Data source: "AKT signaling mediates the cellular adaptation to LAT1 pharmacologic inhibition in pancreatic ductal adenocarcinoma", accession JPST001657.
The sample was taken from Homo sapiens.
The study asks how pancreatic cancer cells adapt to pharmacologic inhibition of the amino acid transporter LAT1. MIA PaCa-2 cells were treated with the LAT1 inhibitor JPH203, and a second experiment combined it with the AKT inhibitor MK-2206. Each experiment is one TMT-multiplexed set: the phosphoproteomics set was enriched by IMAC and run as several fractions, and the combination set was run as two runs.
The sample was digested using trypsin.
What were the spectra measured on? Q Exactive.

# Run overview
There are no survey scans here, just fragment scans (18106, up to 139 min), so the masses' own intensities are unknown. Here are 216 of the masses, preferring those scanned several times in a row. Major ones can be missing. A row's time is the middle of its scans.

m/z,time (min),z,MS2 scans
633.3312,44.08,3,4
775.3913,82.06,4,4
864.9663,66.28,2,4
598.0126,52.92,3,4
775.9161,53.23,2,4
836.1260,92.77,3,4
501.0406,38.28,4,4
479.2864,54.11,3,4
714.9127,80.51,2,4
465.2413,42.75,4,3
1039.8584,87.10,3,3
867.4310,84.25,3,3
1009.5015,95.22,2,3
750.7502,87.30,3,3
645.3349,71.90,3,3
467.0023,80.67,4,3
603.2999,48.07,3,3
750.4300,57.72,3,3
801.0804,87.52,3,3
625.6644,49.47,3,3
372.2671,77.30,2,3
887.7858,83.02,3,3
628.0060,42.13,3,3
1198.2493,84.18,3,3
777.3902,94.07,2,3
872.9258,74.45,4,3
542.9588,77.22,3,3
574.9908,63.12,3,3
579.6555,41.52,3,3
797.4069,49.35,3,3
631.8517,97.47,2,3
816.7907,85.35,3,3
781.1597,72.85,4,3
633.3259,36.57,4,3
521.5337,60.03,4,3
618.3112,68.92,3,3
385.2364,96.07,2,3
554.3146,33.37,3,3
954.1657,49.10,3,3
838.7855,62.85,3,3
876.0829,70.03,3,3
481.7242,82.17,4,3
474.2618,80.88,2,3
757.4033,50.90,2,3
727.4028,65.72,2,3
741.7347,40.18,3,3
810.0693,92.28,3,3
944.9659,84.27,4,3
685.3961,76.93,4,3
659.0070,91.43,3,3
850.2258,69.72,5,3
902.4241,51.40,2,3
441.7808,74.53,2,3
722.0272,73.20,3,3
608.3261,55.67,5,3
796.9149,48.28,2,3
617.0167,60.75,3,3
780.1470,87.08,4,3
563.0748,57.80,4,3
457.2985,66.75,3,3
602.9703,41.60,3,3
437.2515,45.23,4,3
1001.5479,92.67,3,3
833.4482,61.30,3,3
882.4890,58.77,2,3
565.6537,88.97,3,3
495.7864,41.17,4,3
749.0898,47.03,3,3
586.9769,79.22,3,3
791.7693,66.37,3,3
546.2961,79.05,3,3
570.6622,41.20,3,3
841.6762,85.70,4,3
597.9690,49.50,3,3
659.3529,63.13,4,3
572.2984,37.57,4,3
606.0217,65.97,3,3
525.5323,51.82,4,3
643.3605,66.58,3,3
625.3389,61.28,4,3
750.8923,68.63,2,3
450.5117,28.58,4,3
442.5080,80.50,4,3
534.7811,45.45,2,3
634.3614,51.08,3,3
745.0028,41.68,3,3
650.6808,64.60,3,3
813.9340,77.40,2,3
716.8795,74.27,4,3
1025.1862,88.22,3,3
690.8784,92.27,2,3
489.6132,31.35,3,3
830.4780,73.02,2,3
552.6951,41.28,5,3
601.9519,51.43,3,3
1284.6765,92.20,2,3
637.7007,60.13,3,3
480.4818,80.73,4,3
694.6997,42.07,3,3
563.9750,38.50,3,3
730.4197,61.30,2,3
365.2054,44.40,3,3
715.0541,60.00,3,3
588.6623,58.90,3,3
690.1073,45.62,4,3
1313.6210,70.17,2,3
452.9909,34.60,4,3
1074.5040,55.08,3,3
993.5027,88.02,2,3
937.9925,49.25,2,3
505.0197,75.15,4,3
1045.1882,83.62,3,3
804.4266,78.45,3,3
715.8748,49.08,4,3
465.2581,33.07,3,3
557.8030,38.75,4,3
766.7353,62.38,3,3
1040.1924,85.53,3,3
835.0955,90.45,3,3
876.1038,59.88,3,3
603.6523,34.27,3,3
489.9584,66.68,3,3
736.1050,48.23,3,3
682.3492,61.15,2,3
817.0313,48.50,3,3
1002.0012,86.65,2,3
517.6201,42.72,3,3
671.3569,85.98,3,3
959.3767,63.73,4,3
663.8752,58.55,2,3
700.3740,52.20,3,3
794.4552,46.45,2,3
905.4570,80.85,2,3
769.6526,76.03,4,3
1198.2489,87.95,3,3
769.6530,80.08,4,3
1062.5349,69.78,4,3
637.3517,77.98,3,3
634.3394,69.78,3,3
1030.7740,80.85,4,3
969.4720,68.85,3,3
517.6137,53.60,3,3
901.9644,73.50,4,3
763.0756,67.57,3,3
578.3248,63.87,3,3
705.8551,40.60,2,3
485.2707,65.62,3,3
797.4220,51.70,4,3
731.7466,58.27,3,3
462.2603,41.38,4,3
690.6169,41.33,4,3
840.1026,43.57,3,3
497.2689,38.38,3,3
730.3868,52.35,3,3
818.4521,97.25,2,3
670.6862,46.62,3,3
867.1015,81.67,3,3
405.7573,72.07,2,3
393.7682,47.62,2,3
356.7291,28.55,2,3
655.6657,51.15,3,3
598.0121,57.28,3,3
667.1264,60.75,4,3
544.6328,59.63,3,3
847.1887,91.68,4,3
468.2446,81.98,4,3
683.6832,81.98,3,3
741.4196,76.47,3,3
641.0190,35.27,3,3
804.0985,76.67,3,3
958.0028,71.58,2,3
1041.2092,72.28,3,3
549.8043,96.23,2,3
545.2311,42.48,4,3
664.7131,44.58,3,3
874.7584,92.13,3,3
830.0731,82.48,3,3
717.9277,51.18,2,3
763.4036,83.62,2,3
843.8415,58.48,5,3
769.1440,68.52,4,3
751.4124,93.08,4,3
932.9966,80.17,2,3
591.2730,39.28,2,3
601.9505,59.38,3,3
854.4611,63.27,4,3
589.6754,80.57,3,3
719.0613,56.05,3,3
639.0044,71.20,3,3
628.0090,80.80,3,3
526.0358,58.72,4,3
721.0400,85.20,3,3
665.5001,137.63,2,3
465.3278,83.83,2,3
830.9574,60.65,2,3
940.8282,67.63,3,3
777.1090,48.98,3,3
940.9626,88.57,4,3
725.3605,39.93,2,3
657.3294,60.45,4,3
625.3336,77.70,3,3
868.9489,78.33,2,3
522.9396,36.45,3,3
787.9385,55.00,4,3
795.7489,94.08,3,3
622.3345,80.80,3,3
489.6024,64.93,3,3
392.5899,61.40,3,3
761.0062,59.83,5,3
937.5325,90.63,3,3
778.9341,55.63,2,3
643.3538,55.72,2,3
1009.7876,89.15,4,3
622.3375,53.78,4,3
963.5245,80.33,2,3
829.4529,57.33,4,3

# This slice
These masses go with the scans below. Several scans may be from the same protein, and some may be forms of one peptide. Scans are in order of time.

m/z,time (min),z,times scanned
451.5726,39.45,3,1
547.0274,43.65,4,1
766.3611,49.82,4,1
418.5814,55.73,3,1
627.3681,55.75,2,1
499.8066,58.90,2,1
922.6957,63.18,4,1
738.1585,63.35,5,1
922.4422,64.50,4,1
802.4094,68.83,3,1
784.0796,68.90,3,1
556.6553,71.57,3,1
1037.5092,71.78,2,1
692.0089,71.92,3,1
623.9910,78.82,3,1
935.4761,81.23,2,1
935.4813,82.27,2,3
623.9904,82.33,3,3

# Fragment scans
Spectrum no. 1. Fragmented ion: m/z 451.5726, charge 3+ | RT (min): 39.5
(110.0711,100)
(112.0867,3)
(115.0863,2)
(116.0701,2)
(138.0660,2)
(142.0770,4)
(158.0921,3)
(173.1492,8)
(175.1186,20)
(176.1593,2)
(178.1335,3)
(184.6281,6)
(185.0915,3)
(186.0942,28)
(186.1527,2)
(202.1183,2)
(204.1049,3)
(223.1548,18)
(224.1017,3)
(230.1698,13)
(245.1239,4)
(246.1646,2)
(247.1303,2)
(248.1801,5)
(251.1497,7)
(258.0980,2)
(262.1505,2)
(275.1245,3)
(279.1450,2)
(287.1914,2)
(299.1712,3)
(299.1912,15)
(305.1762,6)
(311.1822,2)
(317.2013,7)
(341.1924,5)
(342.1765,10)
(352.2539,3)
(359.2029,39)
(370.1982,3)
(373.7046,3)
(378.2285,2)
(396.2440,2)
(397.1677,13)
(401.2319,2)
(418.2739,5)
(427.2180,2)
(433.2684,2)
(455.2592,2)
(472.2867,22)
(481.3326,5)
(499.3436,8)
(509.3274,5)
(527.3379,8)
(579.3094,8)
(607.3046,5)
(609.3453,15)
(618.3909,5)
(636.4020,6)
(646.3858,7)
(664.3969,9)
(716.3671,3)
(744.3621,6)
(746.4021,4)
Peak annotations:
ion	m/z
immonium H	110.0711
immonium R-NH3	112.0867
y1-NH3	158.0921
y1	175.1186
int. PS	185.0915
int. IH-CO	223.1548
cleaved tag	230.1698
y2-NH3	245.1239
int. HH-CO	247.1303
int. IH	251.1497
y2	262.1505
int. HH	275.1245
y5^2	305.1762
y3-H2O	341.1924
y3-NH3	342.1765
y3	359.2029
y6^2	373.7046
b2-H3PO4	396.2440
b1	397.1677
y4-NH3	455.2592
y4	472.2867
b3-H3PO4	509.3274
a3	579.3094
b3	607.3046
y5	609.3453
b4-H3PO4	646.3858
a4	716.3671
b4	744.3621
y6	746.4021
Best candidate: [TMT6plex]-S[Phospho]PIHHIPSR
How sure: 0.99
Could also be: none
Protein: Bcl-2-associated transcription factor 1 (BCLAF1, Q9NYF8)

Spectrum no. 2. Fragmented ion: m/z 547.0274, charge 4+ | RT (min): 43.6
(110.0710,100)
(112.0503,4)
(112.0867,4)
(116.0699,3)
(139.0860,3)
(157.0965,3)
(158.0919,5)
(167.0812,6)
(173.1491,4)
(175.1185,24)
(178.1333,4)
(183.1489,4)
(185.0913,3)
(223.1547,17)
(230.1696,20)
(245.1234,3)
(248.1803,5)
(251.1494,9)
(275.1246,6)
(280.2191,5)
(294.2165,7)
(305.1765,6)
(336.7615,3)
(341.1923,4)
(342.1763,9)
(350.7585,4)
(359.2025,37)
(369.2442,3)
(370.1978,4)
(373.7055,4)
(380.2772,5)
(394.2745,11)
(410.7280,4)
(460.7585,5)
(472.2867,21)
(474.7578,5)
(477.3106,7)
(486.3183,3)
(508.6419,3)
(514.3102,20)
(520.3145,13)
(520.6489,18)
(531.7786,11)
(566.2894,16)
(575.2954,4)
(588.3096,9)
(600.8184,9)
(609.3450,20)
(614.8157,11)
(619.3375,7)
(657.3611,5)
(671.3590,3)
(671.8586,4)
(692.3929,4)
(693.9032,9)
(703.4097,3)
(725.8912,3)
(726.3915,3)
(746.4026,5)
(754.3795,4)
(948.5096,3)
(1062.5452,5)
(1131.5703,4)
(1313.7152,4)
Compared with scan 1, the neutral mass is about 832.38 Da heavier. The peaks in common include that scan's y1, y3, y4, y5, y5^2, y6 and y6^2.
Peak annotations:
ion	m/z
immonium H	110.0710
immonium R-NH3	112.0867
int. SP-CO	157.0965
y1-NH3	158.0919
int. SP-H2O	167.0812
y1	175.1185
int. SP	185.0913
int. IH-CO	223.1547
cleaved tag	230.1696
y2-NH3	245.1234
int. IH	251.1494
int. HH	275.1246
y5^2	305.1765
y3-H2O	341.1923
y3-NH3	342.1763
y3	359.2025
y6^2	373.7055
b5^2	410.7280
y4	472.2867
b6^2	474.7578
b7^2	531.7786
b8-H3PO4^2	566.2894
y5	609.3450
b9-H3PO4^2	614.8157
b3-NH3	619.3375
b10-H3PO4^2	671.3590
b10-H3PO4^2 13C	671.8586
y6	746.4026
b6	948.5096
b7	1062.5452
b8-H3PO4	1131.5703
Best candidate: [TMT6plex]-RYSPSQNS[Phospho]PIHHIPSR
How sure: 0.99
Could also be: none
Protein: Bcl-2-associated transcription factor 1 (BCLAF1, Q9NYF8)

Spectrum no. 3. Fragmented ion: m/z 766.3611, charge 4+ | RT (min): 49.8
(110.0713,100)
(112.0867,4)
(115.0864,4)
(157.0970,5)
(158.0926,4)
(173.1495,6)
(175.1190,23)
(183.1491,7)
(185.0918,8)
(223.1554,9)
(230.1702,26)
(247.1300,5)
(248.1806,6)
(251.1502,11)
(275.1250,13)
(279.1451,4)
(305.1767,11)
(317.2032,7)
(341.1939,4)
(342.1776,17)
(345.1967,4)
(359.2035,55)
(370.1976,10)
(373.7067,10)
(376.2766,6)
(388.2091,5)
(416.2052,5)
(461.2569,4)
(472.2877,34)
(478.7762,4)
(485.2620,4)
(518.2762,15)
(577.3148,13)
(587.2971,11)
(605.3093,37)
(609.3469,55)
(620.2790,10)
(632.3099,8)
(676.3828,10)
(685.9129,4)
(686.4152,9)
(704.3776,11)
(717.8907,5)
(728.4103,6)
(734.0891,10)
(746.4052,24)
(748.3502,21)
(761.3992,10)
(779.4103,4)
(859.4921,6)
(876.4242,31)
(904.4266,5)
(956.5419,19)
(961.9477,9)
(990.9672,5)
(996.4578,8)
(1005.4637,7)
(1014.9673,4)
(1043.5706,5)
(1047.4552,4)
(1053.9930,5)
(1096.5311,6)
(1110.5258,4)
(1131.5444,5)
Relative to scan 2, the neutral mass is about 877.33 Da heavier. Recurring here: that scan's y1, y3, y4, y5, y5^2, y6 and y6^2.
Peak annotations:
ion	m/z
immonium H	110.0713
immonium R-NH3	112.0867
int. VG	157.0970
y1-NH3	158.0926
y1	175.1190
int. SP	185.0918
int. IH-CO	223.1554
cleaved tag	230.1702
int. HH-CO	247.1300
int. IH	251.1502
int. HH	275.1250
y5^2	305.1767
b1	317.2032
y3-H2O	341.1939
y3-NH3	342.1776
y3	359.2035
y6^2	373.7067
int. IHH	388.2091
b3	461.2569
y4	472.2877
y8^2	478.7762
int. PIHH	485.2620
b4	518.2762
a5	577.3148
b5-H2O	587.2971
b5	605.3093
y5	609.3469
b12^2	632.3099
a6	676.3828
b6	704.3776
y6	746.4052
b7	761.3992
y7	859.4921
b8	876.4242
y8	956.5419
y9	1043.5706
Best candidate: [TMT6plex]-SGSGSVGN[Deamidated]GSSRY[Phospho]SPSQNSPIHHIPSR
How sure: 0.85
Could also be: none of these - 0.15
Protein: Bcl-2-associated transcription factor 1 (BCLAF1, Q9NYF8)

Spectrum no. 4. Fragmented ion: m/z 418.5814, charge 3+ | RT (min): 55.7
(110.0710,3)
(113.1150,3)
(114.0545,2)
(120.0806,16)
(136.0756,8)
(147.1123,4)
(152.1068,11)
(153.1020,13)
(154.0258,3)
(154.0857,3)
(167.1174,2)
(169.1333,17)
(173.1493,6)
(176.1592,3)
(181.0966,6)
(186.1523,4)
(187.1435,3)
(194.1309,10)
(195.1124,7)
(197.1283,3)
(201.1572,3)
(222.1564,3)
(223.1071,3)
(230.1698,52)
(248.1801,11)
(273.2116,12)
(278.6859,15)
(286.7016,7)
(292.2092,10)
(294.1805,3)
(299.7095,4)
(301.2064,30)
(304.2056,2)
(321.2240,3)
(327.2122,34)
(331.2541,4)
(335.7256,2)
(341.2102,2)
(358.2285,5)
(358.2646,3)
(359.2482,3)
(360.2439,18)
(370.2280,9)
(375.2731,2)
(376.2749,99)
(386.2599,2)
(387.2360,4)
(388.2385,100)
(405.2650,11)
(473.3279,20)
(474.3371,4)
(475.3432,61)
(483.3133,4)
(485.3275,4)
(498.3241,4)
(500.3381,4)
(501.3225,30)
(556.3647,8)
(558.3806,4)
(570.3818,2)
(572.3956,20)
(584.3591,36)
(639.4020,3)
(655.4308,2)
Peak annotations:
ion	m/z
int. PV-CO	169.1333
int. PV	197.1283
cleaved tag	230.1698
a1	273.2116
y3^2	286.7016
b1	301.2064
y1-H2O	358.2646
y1-NH3	359.2482
a2	360.2439
b2-H2O	370.2280
y1	376.2749
b2	388.2385
a3	473.3279
y2	475.3432
b3-H2O	483.3133
b3	501.3225
y3	572.3956
b4-H3PO4	584.3591
y4-H3PO4	655.4308
Best candidate: [TMT6plex]-ASLT[Phospho]PVK[TMT6plex]
How sure: 0.80
Could also be: [TMT6plex]-ASIT[Phospho]PVK[TMT6plex] - 0.20
The I/L forms fit the peaks equally well.
Protein: Histone-lysine N-methyltransferase SETD1B (SETD1B, Q9UPS6) (or a close relative)

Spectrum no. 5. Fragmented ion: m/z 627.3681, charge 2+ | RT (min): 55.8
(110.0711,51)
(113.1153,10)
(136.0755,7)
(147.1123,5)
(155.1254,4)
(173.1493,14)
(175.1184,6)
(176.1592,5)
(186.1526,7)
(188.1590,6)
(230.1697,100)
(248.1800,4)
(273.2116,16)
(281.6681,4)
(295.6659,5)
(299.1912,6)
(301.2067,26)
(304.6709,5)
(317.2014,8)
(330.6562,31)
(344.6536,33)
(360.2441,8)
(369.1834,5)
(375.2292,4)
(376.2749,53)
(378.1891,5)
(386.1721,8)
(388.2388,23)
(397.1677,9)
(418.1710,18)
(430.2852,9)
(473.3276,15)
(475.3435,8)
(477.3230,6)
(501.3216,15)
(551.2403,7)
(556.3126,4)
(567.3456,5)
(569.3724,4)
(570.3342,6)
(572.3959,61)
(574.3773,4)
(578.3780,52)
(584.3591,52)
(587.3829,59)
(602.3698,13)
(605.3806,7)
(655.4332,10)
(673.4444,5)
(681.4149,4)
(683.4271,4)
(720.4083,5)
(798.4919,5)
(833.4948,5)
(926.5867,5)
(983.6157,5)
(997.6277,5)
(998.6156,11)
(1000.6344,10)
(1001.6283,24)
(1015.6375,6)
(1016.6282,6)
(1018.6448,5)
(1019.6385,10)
Peak annotations:
ion	m/z
cleaved tag	230.1697
a1	273.2116
b1	301.2067
a2	360.2441
y1	376.2749
b2	388.2388
a3	473.3276
y2	475.3435
b3	501.3216
y3	572.3959
p-H3PO4^2	578.3780
b4-H3PO4	584.3591
y4-H3PO4	655.4332
b5-H3PO4	681.4149
Best candidate: [TMT6plex]-ASLT[Phospho]PVK[TMT6plex]
How sure: 0.99
Could also be: none
Protein: Histone-lysine N-methyltransferase SETD1B (SETD1B, Q9UPS6) (or a close relative)

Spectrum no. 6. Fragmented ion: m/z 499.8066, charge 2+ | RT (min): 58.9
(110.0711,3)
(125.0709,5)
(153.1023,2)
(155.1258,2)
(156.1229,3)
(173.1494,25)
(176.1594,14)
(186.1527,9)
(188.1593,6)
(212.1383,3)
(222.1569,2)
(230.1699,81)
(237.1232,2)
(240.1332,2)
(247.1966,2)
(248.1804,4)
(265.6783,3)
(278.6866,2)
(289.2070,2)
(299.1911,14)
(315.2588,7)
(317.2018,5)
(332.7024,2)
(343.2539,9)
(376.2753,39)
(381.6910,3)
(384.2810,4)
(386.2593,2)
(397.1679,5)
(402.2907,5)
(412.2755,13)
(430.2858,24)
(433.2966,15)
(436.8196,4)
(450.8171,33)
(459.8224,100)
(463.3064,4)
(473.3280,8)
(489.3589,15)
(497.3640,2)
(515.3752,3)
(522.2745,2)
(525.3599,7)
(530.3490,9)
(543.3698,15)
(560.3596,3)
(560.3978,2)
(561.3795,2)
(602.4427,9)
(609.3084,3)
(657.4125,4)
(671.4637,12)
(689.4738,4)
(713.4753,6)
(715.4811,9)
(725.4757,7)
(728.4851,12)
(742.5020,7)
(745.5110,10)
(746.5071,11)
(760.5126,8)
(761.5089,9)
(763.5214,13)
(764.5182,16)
Peak annotations: -
Best candidate: unassigned

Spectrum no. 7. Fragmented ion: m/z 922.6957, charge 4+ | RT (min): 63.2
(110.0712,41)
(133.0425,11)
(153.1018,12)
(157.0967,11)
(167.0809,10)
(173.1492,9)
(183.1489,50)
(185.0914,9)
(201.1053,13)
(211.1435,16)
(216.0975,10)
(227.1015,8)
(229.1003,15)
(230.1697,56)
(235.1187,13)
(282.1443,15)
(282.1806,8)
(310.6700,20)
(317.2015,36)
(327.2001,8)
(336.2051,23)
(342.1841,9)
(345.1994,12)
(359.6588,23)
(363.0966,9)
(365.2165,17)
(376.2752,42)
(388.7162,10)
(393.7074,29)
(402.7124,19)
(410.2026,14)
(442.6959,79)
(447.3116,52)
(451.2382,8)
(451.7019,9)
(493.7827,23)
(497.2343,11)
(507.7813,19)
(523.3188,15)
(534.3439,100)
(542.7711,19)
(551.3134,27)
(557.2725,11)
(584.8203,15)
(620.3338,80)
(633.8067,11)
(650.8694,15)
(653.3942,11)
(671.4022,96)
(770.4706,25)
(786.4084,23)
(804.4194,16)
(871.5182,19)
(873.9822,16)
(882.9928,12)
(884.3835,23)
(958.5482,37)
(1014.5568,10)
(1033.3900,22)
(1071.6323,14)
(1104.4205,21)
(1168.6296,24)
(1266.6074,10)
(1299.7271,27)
Peak annotations:
ion	m/z
immonium H	110.0712
immonium C(cam)	133.0425
int. PS-CO	157.0967
int. PS-H2O	167.0809
int. PI-CO	183.1489
int. PS	185.0914
int. PM-CO	201.1053
int. PI	211.1435
int. SQ	216.0975
int. PM	229.1003
cleaved tag	230.1697
int. PH	235.1187
int. PSP	282.1443
int. PIA	282.1806
b4-H3PO4^2	310.6700
b1	317.2015
y4-H2O^2	327.2001
y4^2	336.2051
int. PML	342.1841
b4^2	359.6588
int. C[Carbamidomethyl]SD	363.0966
y1	376.2752
b6-H3PO4^2	402.7124
int. PPSQ	410.2026
b6-H2O^2	442.6959
y2	447.3116
b7-H3PO4^2	451.2382
b6^2	451.7019
int. PPSQS	497.2343
b8-H3PO4^2	507.7813
a3	523.3188
y3	534.3439
b3	551.3134
b4-H3PO4	620.3338
b10-H2O^2	633.8067
y4-H2O	653.3942
y4	671.4022
y5	770.4706
b6-H3PO4	804.4194
y6	871.5182
b6-H2O	884.3835
y7	958.5482
b8-H3PO4	1014.5568
y8	1071.6323
b10-H2O	1266.6074
y10	1299.7271
Best candidate: [TMT6plex]-SPHS[Phospho]PSPIATPPSQSSSC[Carbamidomethyl]SDAPMLSTVHSAK[TMT6plex] at M+1
How sure: 0.95
Could also be: none
Protein: Bcl-2-associated transcription factor 1 (BCLAF1, Q9NYF8)

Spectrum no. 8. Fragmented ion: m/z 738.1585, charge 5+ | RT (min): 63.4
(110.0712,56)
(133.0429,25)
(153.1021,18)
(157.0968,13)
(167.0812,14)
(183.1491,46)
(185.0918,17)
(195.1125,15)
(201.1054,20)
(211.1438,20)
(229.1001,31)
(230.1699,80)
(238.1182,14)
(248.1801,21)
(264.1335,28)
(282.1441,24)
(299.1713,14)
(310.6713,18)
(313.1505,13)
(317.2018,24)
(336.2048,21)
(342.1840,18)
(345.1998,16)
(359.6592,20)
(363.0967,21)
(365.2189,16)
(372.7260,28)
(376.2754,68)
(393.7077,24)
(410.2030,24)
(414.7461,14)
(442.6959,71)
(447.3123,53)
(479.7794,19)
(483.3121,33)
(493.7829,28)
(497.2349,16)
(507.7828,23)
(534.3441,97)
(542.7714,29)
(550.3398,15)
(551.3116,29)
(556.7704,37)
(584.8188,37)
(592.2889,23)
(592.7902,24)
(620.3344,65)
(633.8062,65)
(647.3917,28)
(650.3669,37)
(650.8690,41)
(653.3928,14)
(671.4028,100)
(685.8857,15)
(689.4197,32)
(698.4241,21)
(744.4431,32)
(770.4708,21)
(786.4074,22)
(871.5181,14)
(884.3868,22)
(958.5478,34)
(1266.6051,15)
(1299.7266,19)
Peak annotations:
ion	m/z
immonium H	110.0712
immonium C(cam)	133.0429
int. PS-CO	157.0968
int. PS-H2O	167.0812
int. PI-CO	183.1491
int. PS	185.0918
int. PP	195.1125
int. PM-CO	201.1054
int. PI	211.1438
int. PM	229.1001
cleaved tag	230.1699
int. PSP-H2O	264.1335
int. PSP	282.1441
b4-H3PO4^2	310.6713
int. PSQ	313.1505
b1	317.2018
y4^2	336.2048
int. PML	342.1840
b4^2	359.6592
int. C[Carbamidomethyl]SD	363.0967
y1	376.2754
int. PPSQ	410.2030
b6-H2O^2	442.6959
y2	447.3123
y7^2	479.7794
int. PPSQS	497.2349
b8-H3PO4^2	507.7828
y3	534.3441
b3	551.3116
b8^2	556.7704
b9^2	592.2889
b9^2 13C	592.7902
b4-H3PO4	620.3344
b10-H2O^2	633.8062
y10^2	650.3669
y10^2 13C	650.8690
y4-H2O	653.3928
y4	671.4028
y11^2	685.8857
y5	770.4708
y6	871.5181
b6-H2O	884.3868
y7	958.5478
b10-H2O	1266.6051
y10	1299.7266
Best candidate: [TMT6plex]-SPHS[Phospho]PSPIATPPSQSSSC[Carbamidomethyl]SDAPMLSTVHSAK[TMT6plex]
How sure: 0.90
Could also be: none
Protein: Bcl-2-associated transcription factor 1 (BCLAF1, Q9NYF8)

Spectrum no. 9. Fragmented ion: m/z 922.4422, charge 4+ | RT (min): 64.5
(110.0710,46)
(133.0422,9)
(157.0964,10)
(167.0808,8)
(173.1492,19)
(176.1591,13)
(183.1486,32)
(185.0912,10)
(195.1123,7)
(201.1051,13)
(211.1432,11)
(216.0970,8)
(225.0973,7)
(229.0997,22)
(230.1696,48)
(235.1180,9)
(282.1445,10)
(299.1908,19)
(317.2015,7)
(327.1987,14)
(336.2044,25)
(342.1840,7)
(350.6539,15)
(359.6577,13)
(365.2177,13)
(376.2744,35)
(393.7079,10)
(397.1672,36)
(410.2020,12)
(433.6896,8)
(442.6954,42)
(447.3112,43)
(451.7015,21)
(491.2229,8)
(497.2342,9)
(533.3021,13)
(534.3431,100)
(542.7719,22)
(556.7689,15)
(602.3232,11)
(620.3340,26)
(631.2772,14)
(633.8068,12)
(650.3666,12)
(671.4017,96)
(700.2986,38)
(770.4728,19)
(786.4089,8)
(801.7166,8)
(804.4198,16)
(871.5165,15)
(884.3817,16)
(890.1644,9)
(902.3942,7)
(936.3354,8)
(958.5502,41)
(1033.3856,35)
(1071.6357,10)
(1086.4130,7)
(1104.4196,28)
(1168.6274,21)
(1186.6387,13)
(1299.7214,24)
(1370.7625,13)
The same neutral mass as scan 8, at another charge. A modification may sit on another residue here, which would move the fragments between the two sites. Recurring here: scan 8's y3, y4, y4^2, y5, y6, y7, y10 and y10^2.
Peak annotations:
ion	m/z
immonium H	110.0710
immonium C(cam)	133.0422
int. SP-CO	157.0964
int. SP-H2O	167.0808
int. PI-CO	183.1486
int. SP	185.0912
int. PP	195.1123
int. PM-CO	201.1051
int. PI	211.1432
int. SQ	216.0970
int. HS	225.0973
int. PM	229.0997
cleaved tag	230.1696
int. PH	235.1180
int. PSP	282.1445
y4-H2O^2	327.1987
y4^2	336.2044
int. PML	342.1840
b4-H2O^2	350.6539
b4^2	359.6577
y1	376.2744
b1	397.1672
int. PPSQ	410.2020
b6-H2O^2	442.6954
y2	447.3112
b6^2	451.7015
b7-H2O^2	491.2229
int. PPSQS	497.2342
b3-H3PO4	533.3021
y3	534.3431
b8^2	556.7689
b4-H3PO4	620.3340
b3	631.2772
b10-H2O^2	633.8068
y10^2	650.3666
y4	671.4017
b4-H2O	700.2986
y5	770.4728
y21^3	801.7166
b6-H3PO4	804.4198
y6	871.5165
b6-H2O	884.3817
b6	902.3942
y7	958.5502
y8	1071.6357
b10-H3PO4	1186.6387
y10	1299.7214
y11	1370.7625
Best candidate: [TMT6plex]-S[Phospho]PHSPSPIATPPSQSSSC[Carbamidomethyl]SDAPMLSTVHSAK[TMT6plex]
How sure: 0.99
Could also be: none
Protein: Bcl-2-associated transcription factor 1 (BCLAF1, Q9NYF8)

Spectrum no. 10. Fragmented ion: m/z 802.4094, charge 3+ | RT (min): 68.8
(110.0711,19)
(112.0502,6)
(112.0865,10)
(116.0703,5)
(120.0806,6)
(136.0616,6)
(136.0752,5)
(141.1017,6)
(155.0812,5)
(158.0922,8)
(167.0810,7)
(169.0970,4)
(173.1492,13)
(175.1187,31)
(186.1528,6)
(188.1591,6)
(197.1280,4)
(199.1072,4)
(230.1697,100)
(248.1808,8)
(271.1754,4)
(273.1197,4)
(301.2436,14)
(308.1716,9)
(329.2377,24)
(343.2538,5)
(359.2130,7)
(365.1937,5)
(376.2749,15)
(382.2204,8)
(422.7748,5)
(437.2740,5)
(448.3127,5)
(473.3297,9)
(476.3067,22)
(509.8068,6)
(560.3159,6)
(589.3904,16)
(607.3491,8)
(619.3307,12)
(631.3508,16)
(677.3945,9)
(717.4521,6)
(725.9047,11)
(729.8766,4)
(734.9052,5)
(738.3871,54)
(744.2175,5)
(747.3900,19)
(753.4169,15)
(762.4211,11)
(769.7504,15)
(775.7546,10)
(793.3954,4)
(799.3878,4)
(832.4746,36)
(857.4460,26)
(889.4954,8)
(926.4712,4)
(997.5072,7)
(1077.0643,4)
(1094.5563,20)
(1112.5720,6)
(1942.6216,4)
Peak annotations:
ion	m/z
immonium R-NH3	112.0865
immonium F	120.0806
int. PA-CO	141.1017
int. GP	155.0812
y1-NH3	158.0922
int. PA	169.0970
y1	175.1187
cleaved tag	230.1697
y2-NH3	271.1754
int. GNT	273.1197
a1	301.2436
b1	329.2377
int. GPAR	382.2204
a2	448.3127
b2	476.3067
y5	560.3159
b3	589.3904
b9^2	607.3491
y6	631.3508
b4	717.4521
b12-H3PO4^2	725.9047
y15-H3PO4^2	738.3871
p-H3PO4^3	769.7504
b5	832.4746
y8	857.4460
b6	889.4954
y9-H3PO4	926.4712
y10-H3PO4	997.5072
y11-H3PO4	1094.5563
Best candidate: [TMT6plex]-VFLQDGPARPAS[Phospho]PEAGNTLR
How sure: 0.99
Could also be: none
Protein: Anaphase-promoting complex subunit 2 (ANAPC2, Q9UJX6)

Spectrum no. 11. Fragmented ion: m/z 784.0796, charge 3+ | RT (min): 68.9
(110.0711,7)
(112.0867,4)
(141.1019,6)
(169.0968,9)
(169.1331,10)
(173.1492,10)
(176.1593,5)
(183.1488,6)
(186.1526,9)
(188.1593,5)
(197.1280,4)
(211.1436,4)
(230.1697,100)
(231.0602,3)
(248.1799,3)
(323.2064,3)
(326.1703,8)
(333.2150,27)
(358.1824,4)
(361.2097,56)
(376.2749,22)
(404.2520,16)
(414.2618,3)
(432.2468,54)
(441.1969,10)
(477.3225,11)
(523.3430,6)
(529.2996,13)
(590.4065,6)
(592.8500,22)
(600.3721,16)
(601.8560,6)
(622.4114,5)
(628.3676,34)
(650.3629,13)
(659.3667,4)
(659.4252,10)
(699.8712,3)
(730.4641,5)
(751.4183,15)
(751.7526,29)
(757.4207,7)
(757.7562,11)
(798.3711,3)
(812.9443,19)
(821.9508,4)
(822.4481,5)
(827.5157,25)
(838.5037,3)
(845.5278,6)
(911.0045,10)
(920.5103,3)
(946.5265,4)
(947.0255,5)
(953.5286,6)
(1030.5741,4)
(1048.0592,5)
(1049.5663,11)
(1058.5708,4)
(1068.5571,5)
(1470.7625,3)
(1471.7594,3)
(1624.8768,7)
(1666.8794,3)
Peak annotations:
ion	m/z
immonium R-NH3	112.0867
int. AP-CO	141.1019
int. AP	169.0968
int. PV-CO	169.1331
int. PL-CO	183.1488
int. PV	197.1280
int. PL	211.1436
cleaved tag	230.1697
int. DD	231.0602
int. PLD	326.1703
a1	333.2150
int. SNR	358.1824
b1	361.2097
y1	376.2749
a2	404.2520
y6-H3PO4^2	414.2618
b2	432.2468
int. PLDD	441.1969
y2	477.3225
b3	529.2996
y3	590.4065
y9-H3PO4^2	592.8500
a4	600.3721
b4	628.3676
y10-H3PO4^2	650.3629
y4-H3PO4	659.4252
y5-H3PO4	730.4641
p-H3PO4^3	751.4183
p-H3PO4^3 13C	751.7526
y13-H3PO4^2	812.9443
y6-H3PO4	827.5157
b6	838.5037
y15-H3PO4^2	911.0045
y16-H3PO4^2	946.5265
y16-H3PO4^2 13C	947.0255
b7	953.5286
b8	1068.5571
y13-H3PO4	1624.8768
Best candidate: [TMT6plex]-MAPVPLDDSNRPAS[Phospho]LTK[TMT6plex]
How sure: 0.90
Could also be: [TMT6plex]-MAPVPLDDS[Phospho]NRPASLTK[TMT6plex] - 0.05
The fragments leave the site open.
Protein: Bcl-2-associated transcription factor 1 (BCLAF1, Q9NYF8)

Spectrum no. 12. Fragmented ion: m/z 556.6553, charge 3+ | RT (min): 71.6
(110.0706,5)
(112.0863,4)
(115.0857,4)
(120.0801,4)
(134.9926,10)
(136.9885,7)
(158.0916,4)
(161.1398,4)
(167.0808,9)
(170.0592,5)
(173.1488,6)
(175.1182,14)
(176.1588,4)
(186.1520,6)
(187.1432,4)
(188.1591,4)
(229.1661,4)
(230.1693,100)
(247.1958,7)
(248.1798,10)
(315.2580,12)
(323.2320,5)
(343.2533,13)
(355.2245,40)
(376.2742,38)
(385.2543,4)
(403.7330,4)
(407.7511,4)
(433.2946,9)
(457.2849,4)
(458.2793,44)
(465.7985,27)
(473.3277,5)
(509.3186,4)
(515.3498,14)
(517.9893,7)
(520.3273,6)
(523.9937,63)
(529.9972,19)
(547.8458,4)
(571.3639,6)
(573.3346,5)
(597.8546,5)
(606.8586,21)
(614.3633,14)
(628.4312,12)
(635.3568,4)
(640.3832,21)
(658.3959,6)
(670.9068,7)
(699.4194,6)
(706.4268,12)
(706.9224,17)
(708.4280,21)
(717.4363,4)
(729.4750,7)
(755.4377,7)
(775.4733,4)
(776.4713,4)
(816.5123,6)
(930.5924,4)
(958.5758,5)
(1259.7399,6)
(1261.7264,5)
Peak annotations:
ion	m/z
immonium R-NH3	112.0863
cleaved tag	230.1693
a1	315.2580
y3^2	323.2320
b1	343.2533
y1	376.2742
y6-NH3^2	457.2849
b2	458.2793
y6^2	465.7985
y2-NH3	515.3498
p-H3PO4^3	523.9937
b3	571.3639
b9-H3PO4^2	597.8546
y9-H3PO4^2	614.3633
y3-NH3	628.4312
b4-H3PO4	640.3832
y4-NH3	729.4750
y5-NH3	816.5123
y6	930.5924
Best candidate: [TMT6plex]-IDIS[Phospho]PSTLRK[TMT6plex]
How sure: 0.99
Could also be: none
Protein: Bcl-2-associated transcription factor 1 (BCLAF1, Q9NYF8)

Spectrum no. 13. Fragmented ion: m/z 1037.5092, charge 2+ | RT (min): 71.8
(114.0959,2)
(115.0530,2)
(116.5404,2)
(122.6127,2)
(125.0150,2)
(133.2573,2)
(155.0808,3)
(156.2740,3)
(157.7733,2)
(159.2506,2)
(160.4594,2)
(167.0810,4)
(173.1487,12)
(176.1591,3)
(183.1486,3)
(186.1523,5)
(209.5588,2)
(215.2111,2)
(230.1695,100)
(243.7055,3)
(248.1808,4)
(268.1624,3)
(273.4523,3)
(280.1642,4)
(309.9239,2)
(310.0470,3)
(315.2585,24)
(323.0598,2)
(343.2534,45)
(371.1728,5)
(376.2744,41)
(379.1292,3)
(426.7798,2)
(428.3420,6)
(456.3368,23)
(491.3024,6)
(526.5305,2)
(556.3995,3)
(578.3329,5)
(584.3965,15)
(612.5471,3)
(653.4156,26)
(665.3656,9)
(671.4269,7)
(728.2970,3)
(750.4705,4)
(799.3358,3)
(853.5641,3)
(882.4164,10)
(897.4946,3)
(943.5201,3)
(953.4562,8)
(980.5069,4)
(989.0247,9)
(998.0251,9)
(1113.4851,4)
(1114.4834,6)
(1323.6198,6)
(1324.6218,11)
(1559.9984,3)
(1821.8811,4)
Peak annotations:
ion	m/z
cleaved tag	230.1695
a1	315.2585
b1	343.2534
int. PLC[Carbamidomethyl]	371.1728
y1	376.2744
a2	428.3420
b2	456.3368
y2	491.3024
a3	556.3995
y3	578.3329
b3	584.3965
b4-H3PO4	653.4156
y4	665.3656
b5-H3PO4	750.4705
y6	882.4164
b6-H2O	943.5201
y7	953.4562
y8	1113.4851
y10	1323.6198
Best candidate: [TMT6plex]-LLQS[Phospho]PLC[Carbamidomethyl]AGC[Carbamidomethyl]SSDK[TMT6plex]
How sure: 0.99
Could also be: none
Protein: Anaphase-promoting complex subunit 2 (ANAPC2, Q9UJX6)

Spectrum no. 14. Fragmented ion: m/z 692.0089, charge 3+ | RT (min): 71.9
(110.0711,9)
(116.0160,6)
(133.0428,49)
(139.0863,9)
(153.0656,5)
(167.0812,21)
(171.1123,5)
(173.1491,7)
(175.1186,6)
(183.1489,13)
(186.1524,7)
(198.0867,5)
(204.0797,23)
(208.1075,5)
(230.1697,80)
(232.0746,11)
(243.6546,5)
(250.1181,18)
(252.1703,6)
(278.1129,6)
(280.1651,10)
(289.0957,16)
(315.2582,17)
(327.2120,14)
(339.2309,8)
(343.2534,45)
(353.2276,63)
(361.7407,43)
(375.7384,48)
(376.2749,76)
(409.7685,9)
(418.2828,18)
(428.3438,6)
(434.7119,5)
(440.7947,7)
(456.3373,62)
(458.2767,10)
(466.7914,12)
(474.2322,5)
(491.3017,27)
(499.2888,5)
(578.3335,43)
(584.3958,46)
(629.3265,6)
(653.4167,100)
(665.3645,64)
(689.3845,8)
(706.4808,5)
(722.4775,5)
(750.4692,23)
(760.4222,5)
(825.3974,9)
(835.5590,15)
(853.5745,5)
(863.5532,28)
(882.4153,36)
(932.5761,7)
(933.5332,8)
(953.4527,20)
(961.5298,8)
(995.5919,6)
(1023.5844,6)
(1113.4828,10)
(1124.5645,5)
Same neutral mass as scan 13, at another charge and at about the same time. The peaks in common include scan 13's b3, y1, y2, y3, y4, y6, y7 and y8.
Peak annotations:
ion	m/z
immonium C(cam)	133.0428
int. C[Carbamidomethyl]A-CO	204.0797
cleaved tag	230.1697
int. C[Carbamidomethyl]A	232.0746
int. C[Carbamidomethyl]AG	289.0957
a1	315.2582
b1	343.2534
y1	376.2749
a2	428.3438
b2	456.3373
y2	491.3017
y3	578.3335
b3	584.3958
b4-H3PO4	653.4167
y4	665.3645
b5-H3PO4	750.4692
y5	825.3974
b6-H3PO4	863.5532
y6	882.4153
a6	933.5332
y7	953.4527
b6	961.5298
b7-H3PO4	1023.5844
y8	1113.4828
Best candidate: [TMT6plex]-LLQS[Phospho]PLC[Carbamidomethyl]AGC[Carbamidomethyl]SSDK[TMT6plex]
How sure: 0.99
Could also be: none
Protein: Anaphase-promoting complex subunit 2 (ANAPC2, Q9UJX6)

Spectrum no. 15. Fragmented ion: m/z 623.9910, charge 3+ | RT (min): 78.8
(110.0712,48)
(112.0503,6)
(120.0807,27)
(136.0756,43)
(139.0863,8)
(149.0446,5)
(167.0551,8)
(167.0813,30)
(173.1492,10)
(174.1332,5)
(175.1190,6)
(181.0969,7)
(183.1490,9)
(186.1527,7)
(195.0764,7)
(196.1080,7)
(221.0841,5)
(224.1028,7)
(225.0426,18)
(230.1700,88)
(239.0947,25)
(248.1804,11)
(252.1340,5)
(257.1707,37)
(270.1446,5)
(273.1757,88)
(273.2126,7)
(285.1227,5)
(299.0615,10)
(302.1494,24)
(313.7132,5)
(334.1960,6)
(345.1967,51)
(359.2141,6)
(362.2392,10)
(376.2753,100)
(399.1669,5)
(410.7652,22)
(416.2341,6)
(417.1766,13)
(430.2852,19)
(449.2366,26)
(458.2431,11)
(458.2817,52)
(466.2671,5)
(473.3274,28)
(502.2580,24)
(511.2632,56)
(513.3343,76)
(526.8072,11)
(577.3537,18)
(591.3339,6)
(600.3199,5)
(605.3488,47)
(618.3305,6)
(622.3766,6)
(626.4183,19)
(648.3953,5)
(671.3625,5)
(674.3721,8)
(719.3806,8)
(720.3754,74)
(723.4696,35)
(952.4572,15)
Peak annotations:
ion	m/z
immonium H	110.0712
immonium F	120.0807
immonium Y	136.0756
cleaved tag	230.1700
y2^2	257.1707
y3^2	313.7132
b1	345.1967
y4^2	362.2392
y1	376.2753
y5^2	410.7652
a2	430.2852
b2	458.2817
y2	513.3343
y7-H3PO4^2	526.8072
a3	577.3537
p-H3PO4^3	591.3339
b3	605.3488
y3	626.4183
b4	720.3754
y4	723.4696
b6-H3PO4	952.4572
Best candidate: [TMT6plex]-DLFDYS[Phospho]PPLHK[TMT6plex]
How sure: 0.99
Could also be: none
Protein: Bcl-2-associated transcription factor 1 (BCLAF1, Q9NYF8)

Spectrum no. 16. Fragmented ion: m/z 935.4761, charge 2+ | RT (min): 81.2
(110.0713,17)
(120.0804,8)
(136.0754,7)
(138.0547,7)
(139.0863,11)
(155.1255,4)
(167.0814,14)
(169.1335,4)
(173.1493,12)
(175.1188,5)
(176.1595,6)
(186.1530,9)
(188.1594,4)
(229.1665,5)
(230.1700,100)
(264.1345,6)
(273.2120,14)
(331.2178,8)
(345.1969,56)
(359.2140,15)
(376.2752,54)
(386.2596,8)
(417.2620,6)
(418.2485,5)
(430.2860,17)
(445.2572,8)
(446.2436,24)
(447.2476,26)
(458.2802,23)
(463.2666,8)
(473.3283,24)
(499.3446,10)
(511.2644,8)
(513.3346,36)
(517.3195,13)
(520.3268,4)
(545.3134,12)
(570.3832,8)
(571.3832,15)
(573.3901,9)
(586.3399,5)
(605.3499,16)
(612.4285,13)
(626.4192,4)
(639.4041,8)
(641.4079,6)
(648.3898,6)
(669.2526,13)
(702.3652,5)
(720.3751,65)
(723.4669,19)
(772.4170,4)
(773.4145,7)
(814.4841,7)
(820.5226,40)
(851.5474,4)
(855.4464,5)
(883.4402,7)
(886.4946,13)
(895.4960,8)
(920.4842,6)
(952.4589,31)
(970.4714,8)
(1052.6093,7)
The same neutral mass as scan 15, in a different charge state, but 2 min later. Recurring here: scan 15's b1, b2, b3, b4, y1, y2, y3 and y4.
Peak annotations:
ion	m/z
immonium H	110.0713
immonium F	120.0804
immonium Y	136.0754
cleaved tag	230.1700
b1	345.1969
y1	376.2752
a2	430.2860
int. PPLH	445.2572
b2	458.2802
y2	513.3346
b3	605.3499
y3	626.4192
b4-H2O	702.3652
b4	720.3751
y4	723.4669
y5	820.5226
a5	855.4464
b5	883.4402
p-H3PO4^2	886.4946
b6-H3PO4	952.4589
y7-H3PO4	1052.6093
Best candidate: [TMT6plex]-DLFDYS[Phospho]PPLHK[TMT6plex]
How sure: 0.90
Could also be: none
Protein: Bcl-2-associated transcription factor 1 (BCLAF1, Q9NYF8)

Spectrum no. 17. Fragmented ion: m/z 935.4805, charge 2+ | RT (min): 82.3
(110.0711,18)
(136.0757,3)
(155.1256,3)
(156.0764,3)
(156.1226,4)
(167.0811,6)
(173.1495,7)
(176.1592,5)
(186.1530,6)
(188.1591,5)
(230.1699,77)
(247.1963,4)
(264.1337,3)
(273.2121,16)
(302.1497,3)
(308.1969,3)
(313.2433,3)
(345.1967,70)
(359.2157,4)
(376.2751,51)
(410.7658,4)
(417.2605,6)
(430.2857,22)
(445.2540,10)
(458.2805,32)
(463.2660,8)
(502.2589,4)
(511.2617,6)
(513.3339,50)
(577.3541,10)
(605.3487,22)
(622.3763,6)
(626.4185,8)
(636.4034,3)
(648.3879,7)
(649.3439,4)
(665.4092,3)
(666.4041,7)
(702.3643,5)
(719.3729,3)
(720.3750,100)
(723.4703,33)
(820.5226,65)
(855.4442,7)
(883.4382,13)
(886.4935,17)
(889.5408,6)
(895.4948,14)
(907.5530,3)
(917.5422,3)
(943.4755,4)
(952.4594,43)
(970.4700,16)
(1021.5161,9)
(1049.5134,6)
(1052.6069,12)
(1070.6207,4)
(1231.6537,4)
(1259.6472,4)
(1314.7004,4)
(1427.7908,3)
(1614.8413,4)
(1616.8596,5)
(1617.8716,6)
The same neutral mass as scan 15, at another charge, but 3 min later. Recurring here: that scan's b2, b3, b4, y1, y2, y3, y4 and y5^2.
Peak annotations:
ion	m/z
immonium H	110.0711
immonium Y	136.0757
cleaved tag	230.1699
int. PPL	308.1969
b1	345.1967
y1	376.2751
y5^2	410.7658
a2	430.2857
int. PPLH	445.2540
b2	458.2805
y2	513.3339
a3	577.3541
b3	605.3487
y3	626.4185
b4-H2O	702.3643
b4	720.3750
y4	723.4703
y5	820.5226
a5	855.4442
b5	883.4382
p-H3PO4^2	886.4935
y6-H3PO4	889.5408
b6-H3PO4	952.4594
b7-H3PO4	1049.5134
y7-H3PO4	1052.6069
b9-H3PO4	1259.6472
y9-H3PO4	1314.7004
y10-H3PO4	1427.7908
Best candidate: [TMT6plex]-DLFDYS[Phospho]PPLHK[TMT6plex]
How sure: 0.99
Could also be: none
Protein: Bcl-2-associated transcription factor 1 (BCLAF1, Q9NYF8)

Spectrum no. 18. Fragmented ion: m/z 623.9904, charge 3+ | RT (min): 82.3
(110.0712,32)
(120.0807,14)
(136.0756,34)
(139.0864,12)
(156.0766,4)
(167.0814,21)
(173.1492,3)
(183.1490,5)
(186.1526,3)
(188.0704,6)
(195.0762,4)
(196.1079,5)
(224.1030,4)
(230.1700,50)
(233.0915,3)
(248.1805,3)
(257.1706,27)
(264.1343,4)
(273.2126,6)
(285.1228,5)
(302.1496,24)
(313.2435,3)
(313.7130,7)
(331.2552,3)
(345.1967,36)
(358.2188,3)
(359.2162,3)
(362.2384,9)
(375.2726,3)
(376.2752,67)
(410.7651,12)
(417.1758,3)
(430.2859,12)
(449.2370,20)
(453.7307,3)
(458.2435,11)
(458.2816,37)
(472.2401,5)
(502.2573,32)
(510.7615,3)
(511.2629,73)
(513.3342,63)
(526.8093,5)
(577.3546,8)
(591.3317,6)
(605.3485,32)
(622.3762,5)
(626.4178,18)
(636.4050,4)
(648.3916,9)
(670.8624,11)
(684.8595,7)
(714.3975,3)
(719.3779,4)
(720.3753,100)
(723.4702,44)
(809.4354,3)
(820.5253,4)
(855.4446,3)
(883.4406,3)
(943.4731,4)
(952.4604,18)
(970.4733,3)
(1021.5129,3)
Same precursor as scan 15, but 4 min later. The peaks in common include scan 15's y1, y2, y2^2, y3, y3^2, y4, y4^2 and y5^2.
Peak annotations:
ion	m/z
immonium H	110.0712
immonium F	120.0807
immonium Y	136.0756
cleaved tag	230.1700
y2^2	257.1706
y3^2	313.7130
b1	345.1967
y4^2	362.2384
y1	376.2752
y5^2	410.7651
a2	430.2859
b2	458.2816
y2	513.3342
y7-H3PO4^2	526.8093
a3	577.3546
p-H3PO4^3	591.3317
b3	605.3485
y3	626.4178
y10-H3PO4^2	714.3975
b4	720.3753
y4	723.4702
y5	820.5253
a5	855.4446
b5	883.4406
b6-H3PO4	952.4604
Best candidate: [TMT6plex]-DLFDYS[Phospho]PPLHK[TMT6plex]
How sure: 0.99
Could also be: none
Protein: Bcl-2-associated transcription factor 1 (BCLAF1, Q9NYF8)

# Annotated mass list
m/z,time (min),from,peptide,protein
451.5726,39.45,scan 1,[TMT6plex]-S[Phospho]PIHHIPSR,BCLAF1
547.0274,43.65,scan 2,[TMT6plex]-RYSPSQNS[Phospho]PIHHIPSR,BCLAF1
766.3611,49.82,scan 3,[TMT6plex]-SGSGSVGN[Deamidated]GSSRY[Phospho]SPSQNSPIHHIPSR,BCLAF1
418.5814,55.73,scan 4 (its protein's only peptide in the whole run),[TMT6plex]-ASLT[Phospho]PVK[TMT6plex] (I or L uncertain),SETD1B (or a close relative) (rests on one peptide)
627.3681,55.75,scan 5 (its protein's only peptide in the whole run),[TMT6plex]-ASLT[Phospho]PVK[TMT6plex],SETD1B (or a close relative) (rests on one peptide)
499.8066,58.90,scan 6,no label,-
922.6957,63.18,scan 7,[TMT6plex]-SPHS[Phospho]PSPIATPPSQSSSC[Carbamidomethyl]SDAPMLSTVHSAK[TMT6plex] at M+1,BCLAF1
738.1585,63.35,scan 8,[TMT6plex]-SPHS[Phospho]PSPIATPPSQSSSC[Carbamidomethyl]SDAPMLSTVHSAK[TMT6plex],BCLAF1
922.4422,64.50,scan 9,[TMT6plex]-S[Phospho]PHSPSPIATPPSQSSSC[Carbamidomethyl]SDAPMLSTVHSAK[TMT6plex],BCLAF1
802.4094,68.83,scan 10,[TMT6plex]-VFLQDGPARPAS[Phospho]PEAGNTLR,ANAPC2
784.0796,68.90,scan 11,[TMT6plex]-MAPVPLDDSNRPAS[Phospho]LTK[TMT6plex] (site uncertain),BCLAF1
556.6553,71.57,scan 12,[TMT6plex]-IDIS[Phospho]PSTLRK[TMT6plex],BCLAF1
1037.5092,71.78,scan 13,[TMT6plex]-LLQS[Phospho]PLC[Carbamidomethyl]AGC[Carbamidomethyl]SSDK[TMT6plex],ANAPC2
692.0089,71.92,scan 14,[TMT6plex]-LLQS[Phospho]PLC[Carbamidomethyl]AGC[Carbamidomethyl]SSDK[TMT6plex],ANAPC2
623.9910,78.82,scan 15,[TMT6plex]-DLFDYS[Phospho]PPLHK[TMT6plex],BCLAF1
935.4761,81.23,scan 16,[TMT6plex]-DLFDYS[Phospho]PPLHK[TMT6plex],BCLAF1
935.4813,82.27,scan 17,[TMT6plex]-DLFDYS[Phospho]PPLHK[TMT6plex],BCLAF1
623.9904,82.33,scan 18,[TMT6plex]-DLFDYS[Phospho]PPLHK[TMT6plex],BCLAF1

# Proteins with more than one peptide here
- Scans 1, 2, 3, 7, 8, 9, 11, 12, 15, 16, 17 and 18: 7 peptides of Bcl-2-associated transcription factor 1 (BCLAF1, Q9NYF8). These scans cover residues 225-255, 272-298, 507-517, 551-567 and 655-664 of its 920 residues.
- Scans 10, 13 and 14: 2 peptides of Anaphase-promoting complex subunit 2 (ANAPC2, Q9UJX6). These scans cover residues 215-228 and 303-322 of its 822 residues.